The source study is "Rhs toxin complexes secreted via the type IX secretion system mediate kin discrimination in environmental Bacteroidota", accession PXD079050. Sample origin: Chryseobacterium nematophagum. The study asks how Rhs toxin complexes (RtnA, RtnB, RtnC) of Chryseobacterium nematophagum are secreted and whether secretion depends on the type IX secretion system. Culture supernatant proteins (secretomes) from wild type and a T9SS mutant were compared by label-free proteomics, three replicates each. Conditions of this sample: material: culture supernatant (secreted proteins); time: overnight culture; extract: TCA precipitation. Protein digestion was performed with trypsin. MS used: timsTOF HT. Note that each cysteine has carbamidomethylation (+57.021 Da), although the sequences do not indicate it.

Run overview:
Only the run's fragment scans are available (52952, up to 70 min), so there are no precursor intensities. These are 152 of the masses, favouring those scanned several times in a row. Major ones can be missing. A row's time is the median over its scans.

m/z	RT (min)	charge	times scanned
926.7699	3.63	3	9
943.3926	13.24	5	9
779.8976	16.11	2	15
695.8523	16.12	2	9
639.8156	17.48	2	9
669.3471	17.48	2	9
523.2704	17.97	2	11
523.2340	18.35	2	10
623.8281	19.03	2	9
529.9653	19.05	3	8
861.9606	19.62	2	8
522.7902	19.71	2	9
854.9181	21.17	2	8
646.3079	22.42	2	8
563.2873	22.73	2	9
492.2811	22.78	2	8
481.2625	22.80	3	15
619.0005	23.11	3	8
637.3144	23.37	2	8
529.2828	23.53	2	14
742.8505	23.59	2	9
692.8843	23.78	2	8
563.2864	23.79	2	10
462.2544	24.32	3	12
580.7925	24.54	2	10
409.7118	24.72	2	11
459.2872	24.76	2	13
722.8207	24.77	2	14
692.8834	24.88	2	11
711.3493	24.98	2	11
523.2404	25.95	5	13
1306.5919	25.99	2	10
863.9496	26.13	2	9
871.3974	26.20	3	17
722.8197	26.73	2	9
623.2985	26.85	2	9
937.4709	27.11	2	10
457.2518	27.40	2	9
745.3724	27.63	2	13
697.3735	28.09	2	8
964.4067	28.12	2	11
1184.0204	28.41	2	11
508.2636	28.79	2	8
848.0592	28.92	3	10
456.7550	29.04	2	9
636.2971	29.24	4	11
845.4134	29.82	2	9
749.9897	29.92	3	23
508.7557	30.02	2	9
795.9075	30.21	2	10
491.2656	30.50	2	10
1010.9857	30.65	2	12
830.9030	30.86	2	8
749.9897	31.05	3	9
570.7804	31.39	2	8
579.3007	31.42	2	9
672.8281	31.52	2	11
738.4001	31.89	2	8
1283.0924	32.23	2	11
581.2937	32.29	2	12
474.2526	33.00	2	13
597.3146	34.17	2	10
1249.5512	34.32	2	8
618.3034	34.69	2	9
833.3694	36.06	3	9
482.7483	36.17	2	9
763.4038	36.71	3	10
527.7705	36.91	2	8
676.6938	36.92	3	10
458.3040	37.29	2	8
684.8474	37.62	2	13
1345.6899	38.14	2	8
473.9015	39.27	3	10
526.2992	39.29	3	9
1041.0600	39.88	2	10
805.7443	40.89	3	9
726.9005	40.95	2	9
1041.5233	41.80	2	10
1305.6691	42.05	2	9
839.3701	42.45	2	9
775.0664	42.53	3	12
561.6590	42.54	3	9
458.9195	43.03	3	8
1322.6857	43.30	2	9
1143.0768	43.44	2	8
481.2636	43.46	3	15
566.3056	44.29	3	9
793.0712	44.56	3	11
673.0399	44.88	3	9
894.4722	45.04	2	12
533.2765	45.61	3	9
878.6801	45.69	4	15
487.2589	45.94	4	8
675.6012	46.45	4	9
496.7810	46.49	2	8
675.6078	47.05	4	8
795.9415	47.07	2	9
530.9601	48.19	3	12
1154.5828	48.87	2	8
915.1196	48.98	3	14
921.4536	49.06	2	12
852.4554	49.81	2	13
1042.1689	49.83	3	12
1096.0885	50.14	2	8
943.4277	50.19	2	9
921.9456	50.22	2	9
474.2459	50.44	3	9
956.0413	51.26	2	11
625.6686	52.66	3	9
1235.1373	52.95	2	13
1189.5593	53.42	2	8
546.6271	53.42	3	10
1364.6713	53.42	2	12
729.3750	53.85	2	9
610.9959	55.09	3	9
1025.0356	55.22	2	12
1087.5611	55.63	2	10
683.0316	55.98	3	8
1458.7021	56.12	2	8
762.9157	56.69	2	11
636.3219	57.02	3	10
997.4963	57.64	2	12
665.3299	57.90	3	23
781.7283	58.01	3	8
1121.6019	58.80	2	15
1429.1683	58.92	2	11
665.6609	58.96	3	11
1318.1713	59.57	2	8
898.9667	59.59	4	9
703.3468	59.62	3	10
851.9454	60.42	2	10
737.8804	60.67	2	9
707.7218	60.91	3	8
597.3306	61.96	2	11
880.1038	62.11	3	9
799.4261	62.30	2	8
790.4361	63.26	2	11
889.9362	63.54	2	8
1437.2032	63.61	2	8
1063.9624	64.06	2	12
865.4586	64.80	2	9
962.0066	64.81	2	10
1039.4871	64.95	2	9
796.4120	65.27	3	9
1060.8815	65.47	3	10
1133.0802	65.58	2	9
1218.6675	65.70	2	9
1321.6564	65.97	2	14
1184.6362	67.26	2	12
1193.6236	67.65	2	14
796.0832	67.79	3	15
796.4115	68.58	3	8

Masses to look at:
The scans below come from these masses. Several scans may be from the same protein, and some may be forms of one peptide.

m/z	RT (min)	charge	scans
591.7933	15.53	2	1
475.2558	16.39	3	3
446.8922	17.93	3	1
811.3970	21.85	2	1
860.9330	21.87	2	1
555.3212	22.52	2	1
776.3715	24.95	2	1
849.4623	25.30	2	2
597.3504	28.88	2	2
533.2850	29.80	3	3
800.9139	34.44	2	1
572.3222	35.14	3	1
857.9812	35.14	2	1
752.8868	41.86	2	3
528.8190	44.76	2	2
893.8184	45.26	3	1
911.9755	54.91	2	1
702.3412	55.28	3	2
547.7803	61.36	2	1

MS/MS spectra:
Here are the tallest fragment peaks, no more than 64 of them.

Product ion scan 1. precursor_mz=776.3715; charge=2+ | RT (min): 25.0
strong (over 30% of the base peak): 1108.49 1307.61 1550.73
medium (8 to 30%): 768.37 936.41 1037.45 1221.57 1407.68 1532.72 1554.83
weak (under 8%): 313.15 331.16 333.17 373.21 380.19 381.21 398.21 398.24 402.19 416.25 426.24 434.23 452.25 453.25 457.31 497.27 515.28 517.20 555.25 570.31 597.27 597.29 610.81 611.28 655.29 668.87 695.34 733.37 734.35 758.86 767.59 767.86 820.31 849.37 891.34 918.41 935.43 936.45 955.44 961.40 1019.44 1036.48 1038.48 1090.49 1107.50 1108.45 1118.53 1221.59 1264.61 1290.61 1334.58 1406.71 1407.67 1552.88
Explained peaks: b4-H2O = 313.15 | b4 = 331.16 | y3 = 333.17 | internal SLAT = 373.21 | b5-H2O = 426.24 | y4 = 434.23 | b6-H2O = 497.27 | b6 = 515.28 | internal DHYT = 517.20 | y5 = 597.29 | y11++ = 611.28 | y13-H2O++ = 695.34 | y6 = 734.35 | precursor-NH3++ = 767.86 | y7 = 849.37 | y8-H2O = 918.41 | y8 = 936.41 | b10 = 955.44 | y9-H2O = 1019.44 | y9 = 1037.45 | y10-H2O = 1090.49 | y10 = 1108.49 | b11 = 1118.53 | y11 = 1221.57 | y12-H2O = 1290.61 | b13 = 1334.58 | y13 = 1407.67
Possible peptides:
1) GSVSLATSDHYTN[Deamidated]AK - almost certain

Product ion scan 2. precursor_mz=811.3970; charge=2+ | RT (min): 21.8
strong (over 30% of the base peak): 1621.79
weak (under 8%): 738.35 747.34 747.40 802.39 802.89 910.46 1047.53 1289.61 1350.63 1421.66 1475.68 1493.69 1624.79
Explained peaks: b14++ = 738.35 | y7 = 747.40 | precursor-H2O++ = 802.39 | precursor-NH3++ = 802.89 | y8 = 910.46 | y9 = 1047.53 | b12 = 1289.61 | y12 = 1350.63 | y13 = 1421.66 | b14 = 1475.68 | precursor = 1621.79
Possible peptides:
1) SLATSDHYTNAKGEK - almost certain

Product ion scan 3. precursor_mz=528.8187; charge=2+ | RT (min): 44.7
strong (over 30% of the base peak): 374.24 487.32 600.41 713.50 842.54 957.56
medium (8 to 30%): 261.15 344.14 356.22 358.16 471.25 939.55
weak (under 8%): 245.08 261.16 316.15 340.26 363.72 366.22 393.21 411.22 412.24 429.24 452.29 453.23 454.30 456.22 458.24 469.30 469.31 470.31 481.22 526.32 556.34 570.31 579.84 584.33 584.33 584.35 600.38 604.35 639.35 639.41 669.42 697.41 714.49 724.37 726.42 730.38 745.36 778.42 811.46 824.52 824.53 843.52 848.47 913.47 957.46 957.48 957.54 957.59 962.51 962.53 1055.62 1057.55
Explained peaks: internal DE = 245.08 | y3 = 261.15 | a3 = 316.15 | internal ILL = 340.26 | b3 = 344.14 | internal EIL = 356.22 | internal DEI = 358.16 | y4 = 374.24 | internal EILL = 469.30 | internal DEIL = 471.25 | y5 = 487.32 | b5 = 570.31 | y6 = 600.41 | y7 = 713.50 | y8-H2O = 824.52 | y8 = 842.54 | y9-H2O = 939.55 | y9 = 957.56
Possible peptides:
1) VDEILLLGGK - almost certain

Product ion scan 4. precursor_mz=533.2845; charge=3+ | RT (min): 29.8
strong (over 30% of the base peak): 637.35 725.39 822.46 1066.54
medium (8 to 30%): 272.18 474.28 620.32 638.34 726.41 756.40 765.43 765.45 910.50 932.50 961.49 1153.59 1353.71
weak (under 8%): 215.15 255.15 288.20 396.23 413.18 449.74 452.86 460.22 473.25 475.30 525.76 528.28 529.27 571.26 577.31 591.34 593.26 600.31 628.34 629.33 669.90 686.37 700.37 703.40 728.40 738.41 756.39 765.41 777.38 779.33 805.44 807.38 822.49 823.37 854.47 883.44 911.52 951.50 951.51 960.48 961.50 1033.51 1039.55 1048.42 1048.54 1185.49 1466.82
Explained peaks: y2 = 272.18 | y4 = 529.27 | y10++ = 577.31 | y5 = 628.34 | y6 = 725.39 | y8 = 910.50 | y9 = 1039.55 | y10 = 1153.59 | y12 = 1353.71 | y13 = 1466.82
Possible peptides:
1) MISLNEGKPVQEPR - almost certain

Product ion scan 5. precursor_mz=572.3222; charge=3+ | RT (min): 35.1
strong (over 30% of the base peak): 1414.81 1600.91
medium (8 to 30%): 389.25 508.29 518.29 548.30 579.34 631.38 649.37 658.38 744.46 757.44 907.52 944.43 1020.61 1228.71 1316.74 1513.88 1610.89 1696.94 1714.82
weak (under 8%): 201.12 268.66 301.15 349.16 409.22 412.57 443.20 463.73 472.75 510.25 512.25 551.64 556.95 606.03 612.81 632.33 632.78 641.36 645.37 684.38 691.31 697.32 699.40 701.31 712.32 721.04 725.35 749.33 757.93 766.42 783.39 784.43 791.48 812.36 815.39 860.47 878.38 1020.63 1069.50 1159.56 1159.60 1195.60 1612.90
Explained peaks: b3 = 301.15 | y4 = 389.25 | internal SAHI = 409.22 | y5 = 518.29 | y10++ = 579.34 | y6 = 631.38 | y12-H2O++ = 649.37 | y12++ = 658.38 | y13-NH3++ = 699.40 | y7 = 744.46 | y14++ = 757.44 | y8 = 907.52 | y9 = 1020.61 | y11 = 1228.71 | y13 = 1414.81 | y14 = 1513.88 | y15 = 1600.91
Possible peptides:
1) NSVVSAHIYLLEGGKK - almost certain

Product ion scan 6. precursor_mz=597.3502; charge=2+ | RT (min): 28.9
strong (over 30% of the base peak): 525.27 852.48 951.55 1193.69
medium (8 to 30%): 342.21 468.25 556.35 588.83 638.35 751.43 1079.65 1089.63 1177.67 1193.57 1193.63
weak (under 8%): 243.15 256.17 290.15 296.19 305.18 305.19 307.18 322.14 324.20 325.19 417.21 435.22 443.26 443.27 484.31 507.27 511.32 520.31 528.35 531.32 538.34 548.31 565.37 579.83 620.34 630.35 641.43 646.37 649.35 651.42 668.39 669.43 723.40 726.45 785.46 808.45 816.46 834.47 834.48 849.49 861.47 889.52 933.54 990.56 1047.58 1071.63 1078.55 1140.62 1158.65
Explained peaks: b2 = 243.15 | y3 = 305.19 | internal GYT = 322.14 | b3-H2O = 324.20 | b3-NH3 = 325.19 | b3 = 342.21 | internal IGYT = 435.22 | b4 = 443.26 | y4 = 468.25 | y5 = 525.27 | a5 = 528.35 | y10-H2O++ = 531.32 | b5-H2O = 538.34 | b5 = 556.35 | precursor-NH3++ = 588.83 | y6-H2O = 620.34 | y6 = 638.35 | a6 = 641.43 | b6-H2O = 651.42 | b6 = 669.43 | b7 = 726.45 | y7 = 751.43 | y8-H2O = 834.47 | y8 = 852.48 | b8 = 889.52 | y9-H2O = 933.54 | y9 = 951.55 | b9 = 990.56 | b10 = 1047.58 | y10 = 1079.65 | precursor = 1193.69
Possible peptides:
1) NKVTLIGYTGK - almost certain

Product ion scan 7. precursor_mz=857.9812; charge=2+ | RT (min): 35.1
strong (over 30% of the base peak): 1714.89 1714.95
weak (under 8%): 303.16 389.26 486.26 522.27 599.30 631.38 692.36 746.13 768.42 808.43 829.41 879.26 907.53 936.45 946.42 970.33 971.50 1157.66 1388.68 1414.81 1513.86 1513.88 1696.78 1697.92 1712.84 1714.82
Same neutral mass as scan 5, in a different charge state and at about the same time. The peaks in common include scan 5's y4, y6, y8, y13 and y14.
Explained peaks: y4 = 389.26 | b9++ = 486.26 | y6 = 631.38 | b8 = 808.43 | y8 = 907.53 | b9 = 971.50 | y10 = 1157.66 | y13 = 1414.81 | y14 = 1513.88 | precursor = 1714.95
Possible peptides:
1) NSVVSAHIYLLEGGKK - highly likely

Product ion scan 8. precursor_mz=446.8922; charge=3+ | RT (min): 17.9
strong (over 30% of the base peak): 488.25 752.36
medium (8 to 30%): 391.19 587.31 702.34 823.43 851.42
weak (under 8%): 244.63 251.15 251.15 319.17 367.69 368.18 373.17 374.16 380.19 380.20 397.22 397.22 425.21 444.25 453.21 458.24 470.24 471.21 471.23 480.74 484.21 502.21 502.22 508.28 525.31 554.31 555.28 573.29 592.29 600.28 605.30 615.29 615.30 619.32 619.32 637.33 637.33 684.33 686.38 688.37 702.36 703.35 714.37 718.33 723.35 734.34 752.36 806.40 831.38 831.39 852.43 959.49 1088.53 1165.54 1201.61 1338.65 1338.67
Explained peaks: y5++ = 319.17 | b5-H2O = 470.24 | b5 = 488.25 | y4 = 508.28 | b6 = 587.31 | y5-H2O = 619.32 | y5 = 637.33 | b7-H2O = 684.33 | b7 = 702.34 | y6-H2O = 734.34 | y6 = 752.36 | b8 = 831.39 | y7 = 851.42 | precursor = 1338.65
Possible peptides:
1) YLPGGVDEYIGR - less likely
2) YLPGGDVEYIGR - less likely

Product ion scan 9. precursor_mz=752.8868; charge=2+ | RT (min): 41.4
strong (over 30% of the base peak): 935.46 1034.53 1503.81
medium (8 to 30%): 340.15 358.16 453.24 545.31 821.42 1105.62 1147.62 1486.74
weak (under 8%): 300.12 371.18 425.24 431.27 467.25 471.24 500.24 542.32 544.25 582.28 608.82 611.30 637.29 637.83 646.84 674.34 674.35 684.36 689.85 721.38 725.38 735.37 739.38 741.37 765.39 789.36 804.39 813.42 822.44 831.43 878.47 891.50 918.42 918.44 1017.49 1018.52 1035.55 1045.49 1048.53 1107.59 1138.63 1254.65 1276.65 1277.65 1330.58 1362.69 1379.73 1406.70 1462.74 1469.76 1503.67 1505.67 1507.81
Explained peaks: b3-H2O = 340.15 | b3 = 358.16 | y4 = 431.27 | b4-H2O = 453.24 | b4 = 471.24 | y5 = 545.31 | y6 = 674.34 | b6 = 684.36 | y7-NH3 = 804.39 | b7-H2O = 813.42 | y7 = 821.42 | b7 = 831.43 | y8-NH3 = 918.44 | y8 = 935.46 | y9-NH3 = 1017.49 | y9 = 1034.53 | y10 = 1147.62 | y11 = 1276.65
Possible peptides:
1) EVEIVNFENGNIK - almost certain

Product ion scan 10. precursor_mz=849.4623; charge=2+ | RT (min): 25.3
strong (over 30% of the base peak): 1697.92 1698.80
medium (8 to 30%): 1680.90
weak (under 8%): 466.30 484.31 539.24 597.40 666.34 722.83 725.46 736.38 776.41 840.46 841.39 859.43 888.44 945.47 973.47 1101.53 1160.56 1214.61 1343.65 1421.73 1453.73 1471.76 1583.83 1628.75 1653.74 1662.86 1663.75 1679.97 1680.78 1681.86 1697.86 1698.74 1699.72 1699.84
Explained peaks: b4-H2O = 466.30 | b4 = 484.31 | b5 = 597.40 | b6 = 725.46 | y12++ = 736.38 | b13++ = 776.41 | precursor-H2O++ = 840.46 | y7 = 859.43 | y8 = 973.47 | y9 = 1101.53 | y10 = 1214.61 | y11 = 1343.65 | y12-H2O = 1453.73 | y12 = 1471.76 | precursor = 1697.92
Possible peptides:
1) IIKELQNNNDQLQK - almost certain

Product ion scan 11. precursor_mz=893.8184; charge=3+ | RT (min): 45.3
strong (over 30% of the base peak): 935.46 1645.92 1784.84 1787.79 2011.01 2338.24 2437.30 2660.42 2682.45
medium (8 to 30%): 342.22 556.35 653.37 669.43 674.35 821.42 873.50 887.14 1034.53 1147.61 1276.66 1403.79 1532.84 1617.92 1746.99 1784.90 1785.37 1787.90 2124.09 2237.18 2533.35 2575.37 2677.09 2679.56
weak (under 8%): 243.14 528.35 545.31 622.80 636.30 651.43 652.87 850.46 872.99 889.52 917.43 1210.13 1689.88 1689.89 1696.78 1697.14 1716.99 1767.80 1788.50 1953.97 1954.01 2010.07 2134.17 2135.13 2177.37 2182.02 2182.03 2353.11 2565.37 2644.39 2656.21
Compared with scan 9, the neutral mass is about 1174.67 Da heavier. The peaks in common include scan 9's y5, y6, y7, y8, y9, y10 and y11. Moved by the same mass: scan 9's b3 to 1532.84 (b14 here), b4 to 1645.92 (b15 here).
Explained peaks: b2 = 243.14 | b3 = 342.22 | y5 = 545.31 | b5 = 556.35 | b6-H2O = 651.43 | b12++ = 652.87 | b6 = 669.43 | y6 = 674.35 | y7 = 821.42 | b16++ = 872.99 | b16++ isotope = 873.50 | b8 = 889.52 | y8-H2O = 917.43 | y8 = 935.46 | y9 = 1034.53 | y10 = 1147.61 | y22-H2O++ = 1210.13 | y11 = 1276.66 | b13 = 1403.79 | b14 = 1532.84 | a15 = 1617.92 | b15 = 1645.92 | y15 = 1689.88 | y17 = 1954.01 | y18 = 2011.01 | y19 = 2124.09 | b19 = 2135.13 | y20 = 2237.18 | y21 = 2338.24 | y22 = 2437.30 | b23 = 2533.35 | y23 = 2565.37
Possible peptides:
1) NKVTLIGYTGKEVEIVNFENGNIK - almost certain

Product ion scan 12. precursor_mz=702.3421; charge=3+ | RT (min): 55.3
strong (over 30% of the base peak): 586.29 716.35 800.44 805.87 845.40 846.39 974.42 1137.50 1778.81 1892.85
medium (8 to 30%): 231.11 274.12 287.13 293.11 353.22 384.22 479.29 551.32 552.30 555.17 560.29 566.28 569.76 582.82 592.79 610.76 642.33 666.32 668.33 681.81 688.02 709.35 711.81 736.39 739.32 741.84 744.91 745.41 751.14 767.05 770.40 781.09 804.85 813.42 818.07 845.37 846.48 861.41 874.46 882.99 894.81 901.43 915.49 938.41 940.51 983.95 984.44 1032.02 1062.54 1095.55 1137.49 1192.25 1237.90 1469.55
Explained peaks: b4 = 384.22 | b5-H2O = 479.29 | b6-NH3 = 551.32 | y6 = 716.35 | y13++ = 804.85 | y7 = 845.40 | y14++ = 861.41 | y16-NH3++ = 938.41 | y8 = 974.42 | y9 = 1137.50 | y15 = 1778.81 | y16 = 1892.85
Possible peptides:
1) VLNGLADWVYEEEFGHAR - highly likely

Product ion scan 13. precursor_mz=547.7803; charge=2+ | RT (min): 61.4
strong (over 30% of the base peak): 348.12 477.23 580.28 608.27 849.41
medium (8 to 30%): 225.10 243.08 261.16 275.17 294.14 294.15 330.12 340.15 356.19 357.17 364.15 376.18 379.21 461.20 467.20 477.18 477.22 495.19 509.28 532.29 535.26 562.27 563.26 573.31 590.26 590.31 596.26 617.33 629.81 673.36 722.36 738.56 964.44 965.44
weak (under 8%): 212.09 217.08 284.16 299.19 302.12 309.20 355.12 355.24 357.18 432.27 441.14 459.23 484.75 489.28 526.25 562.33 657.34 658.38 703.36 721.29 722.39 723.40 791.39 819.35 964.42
Explained peaks: b3-H2O = 330.12 | b3 = 348.12 | y3-NH3 = 357.18 | internal TDF = 364.15 | b4-H2O = 477.18 | internal TDFL = 477.23 | b4 = 495.19 | a5 = 580.28 | b5-H2O = 590.26 | b5 = 608.27 | b6-H2O = 703.36 | b7 = 849.41
Possible peptides:
1) MTDFLLQNL - highly likely

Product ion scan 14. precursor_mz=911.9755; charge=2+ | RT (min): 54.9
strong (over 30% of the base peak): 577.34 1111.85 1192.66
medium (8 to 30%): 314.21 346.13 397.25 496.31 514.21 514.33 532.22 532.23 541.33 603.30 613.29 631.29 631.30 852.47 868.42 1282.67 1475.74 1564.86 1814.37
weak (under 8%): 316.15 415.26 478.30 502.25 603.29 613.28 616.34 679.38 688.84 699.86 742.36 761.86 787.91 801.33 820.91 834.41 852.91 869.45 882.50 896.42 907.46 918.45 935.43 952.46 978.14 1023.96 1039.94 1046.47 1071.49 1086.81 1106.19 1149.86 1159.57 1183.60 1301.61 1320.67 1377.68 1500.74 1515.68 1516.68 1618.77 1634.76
Explained peaks: b3 = 316.15 | internal ETD = 346.13 | b5-H2O = 514.21 | b5 = 532.23 | y5 = 577.34 | b6-H2O = 613.28 | internal PEIYI = 616.34 | b6 = 631.29 | b9-H2O = 952.46 | y10 = 1192.66
Possible peptides:
1) SVETDVPEIYIPIYGK - highly likely

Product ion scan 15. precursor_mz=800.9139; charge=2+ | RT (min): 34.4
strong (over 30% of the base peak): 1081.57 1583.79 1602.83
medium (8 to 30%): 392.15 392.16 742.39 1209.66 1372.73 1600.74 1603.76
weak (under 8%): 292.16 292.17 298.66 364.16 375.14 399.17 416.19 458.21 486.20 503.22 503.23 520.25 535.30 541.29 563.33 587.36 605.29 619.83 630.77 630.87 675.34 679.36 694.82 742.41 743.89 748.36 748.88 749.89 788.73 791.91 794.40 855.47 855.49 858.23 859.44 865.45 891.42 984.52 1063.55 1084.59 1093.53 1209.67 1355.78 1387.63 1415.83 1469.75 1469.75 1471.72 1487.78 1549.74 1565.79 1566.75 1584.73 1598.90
Explained peaks: internal YK = 292.17 | a3 = 364.16 | b3 = 392.15 | b4-NH3 = 503.22 | b8-NH3++ = 503.23 | b4 = 520.25 | y9++ = 541.29 | y6 = 742.39 | y12++ = 743.89 | precursor-H2O++ = 791.91 | y7 = 855.47 | b7 = 859.44 | y8 = 984.52 | y9-H2O = 1063.55 | y9 = 1081.57 | b9 = 1093.53 | y10 = 1209.66 | y11 = 1372.73 | y12-NH3 = 1469.75
Possible peptides:
1) NNYKPEIYAYGIR - almost certain

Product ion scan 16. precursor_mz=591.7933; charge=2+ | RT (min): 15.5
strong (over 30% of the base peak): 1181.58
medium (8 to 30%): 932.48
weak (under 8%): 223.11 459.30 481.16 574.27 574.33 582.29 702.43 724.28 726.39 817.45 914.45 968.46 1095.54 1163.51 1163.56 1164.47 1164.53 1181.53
Explained peaks: a2 = 223.11 | y4 = 459.30 | b4 = 481.16 | y5 = 574.33 | y6 = 702.43 | b6 = 724.28 | y7 = 817.45 | y8 = 932.48 | y9 = 1095.54
Possible peptides:
1) SYDDKDGVKR - almost certain

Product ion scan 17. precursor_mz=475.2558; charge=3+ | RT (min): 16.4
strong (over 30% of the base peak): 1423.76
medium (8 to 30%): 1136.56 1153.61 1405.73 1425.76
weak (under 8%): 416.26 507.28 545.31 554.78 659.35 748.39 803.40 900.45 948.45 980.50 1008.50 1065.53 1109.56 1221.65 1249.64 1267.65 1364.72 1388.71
Explained peaks: nothing assigned
Possible peptides: unidentified

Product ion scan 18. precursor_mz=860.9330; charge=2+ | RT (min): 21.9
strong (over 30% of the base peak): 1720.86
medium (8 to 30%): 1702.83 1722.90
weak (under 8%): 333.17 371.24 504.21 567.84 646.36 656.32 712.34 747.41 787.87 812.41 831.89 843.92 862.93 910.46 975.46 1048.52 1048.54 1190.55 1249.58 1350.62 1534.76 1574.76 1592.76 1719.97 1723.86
Against scan 2, the neutral mass is about 99.07 Da heavier. Recurring here: that scan's y7, y8 and y12. Shifted by that mass, divided by the ion's charge: that scan's b14 to 1574.76 (b15 here), b14++ to 787.87 (b15++ here).
Explained peaks: y3 = 333.17 | b4 = 371.24 | y6 = 646.36 | b7-H2O = 656.32 | y7 = 747.41 | b15++ = 787.87 | y8 = 910.46 | y11 = 1249.58 | y12 = 1350.62 | y14 = 1534.76 | b15 = 1574.76 | precursor = 1720.86
Possible peptides:
1) VSLATSDHYTNAKGEK - highly likely

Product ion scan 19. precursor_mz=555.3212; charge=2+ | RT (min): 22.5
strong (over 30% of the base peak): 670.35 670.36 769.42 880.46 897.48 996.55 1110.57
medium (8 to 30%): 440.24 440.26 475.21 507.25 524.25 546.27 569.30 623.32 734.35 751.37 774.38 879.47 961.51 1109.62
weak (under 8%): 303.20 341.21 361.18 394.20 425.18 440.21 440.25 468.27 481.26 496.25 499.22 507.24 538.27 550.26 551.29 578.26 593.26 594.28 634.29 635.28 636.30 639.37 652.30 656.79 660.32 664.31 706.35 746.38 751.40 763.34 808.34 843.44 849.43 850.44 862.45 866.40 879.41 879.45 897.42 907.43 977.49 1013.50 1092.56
Explained peaks: y3 = 303.20 | b3 = 341.21 | internal TEHG = 425.18 | y8-H2O++ = 440.24 | y4 = 440.26 | y5-H2O = 551.29 | y5 = 569.30 | y6 = 670.36 | y7-H2O = 751.40 | y7 = 769.42 | y8-H2O = 879.47 | y8-NH3 = 880.46 | y8 = 897.48 | y9 = 996.55
Possible peptides:
1) IVQVTEHGVK - almost certain

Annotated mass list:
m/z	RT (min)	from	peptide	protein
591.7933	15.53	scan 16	SYDDKDGVKR	ssb
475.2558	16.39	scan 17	unknown	-
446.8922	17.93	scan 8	YLPGGVDEYIGR (only a guess)	-
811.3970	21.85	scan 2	SLATSDHYTNAKGEK	ssb
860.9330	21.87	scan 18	VSLATSDHYTNAKGEK	ssb
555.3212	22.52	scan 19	IVQVTEHGVK	S9 family peptidase (A0A3M7L8B7)
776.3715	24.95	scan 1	GSVSLATSDHYTN[Deamidated]AK	ssb
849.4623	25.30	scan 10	IIKELQNNNDQLQK	S9 family peptidase (A0A3M7L8B7)
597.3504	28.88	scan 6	NKVTLIGYTGK	ssb
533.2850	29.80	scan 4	MISLNEGKPVQEPR	S9 family peptidase (A0A3M7L8B7)
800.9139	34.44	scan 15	NNYKPEIYAYGIR	PQQ-dependent sugar dehydrogenase (A0A3M7LF16)
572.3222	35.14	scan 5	NSVVSAHIYLLEGGKK	S9 family peptidase (A0A3M7L8B7)
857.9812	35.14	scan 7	NSVVSAHIYLLEGGKK	S9 family peptidase (A0A3M7L8B7)
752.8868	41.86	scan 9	EVEIVNFENGNIK	ssb
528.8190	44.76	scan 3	VDEILLLGGK	ssb
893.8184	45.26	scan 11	NKVTLIGYTGKEVEIVNFENGNIK	ssb
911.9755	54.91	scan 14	SVETDVPEIYIPIYGK	S9 family peptidase (A0A3M7L8B7)
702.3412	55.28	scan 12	VLNGLADWVYEEEFGHAR	S9 family peptidase (A0A3M7L8B7)
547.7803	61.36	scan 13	MTDFLLQNL	S9 family peptidase (A0A3M7L8B7)

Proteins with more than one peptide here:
- Scans 1, 2, 3, 6, 9, 11, 16 and 18: 8 peptides of Single-stranded DNA-binding protein (ssb, A0A3M7TI54). These scans cover residues 5-46, 85-94 and 101-110 of its 110 residues.
- Scans 4, 5, 7, 10, 12, 13, 14 and 19: 7 peptides of S9 family peptidase (D1632_15785, A0A3M7L8B7). These scans cover residues 116-129, 155-164, 167-184, 200-215, 233-248, 436-449 and 701-709 of its 709 residues.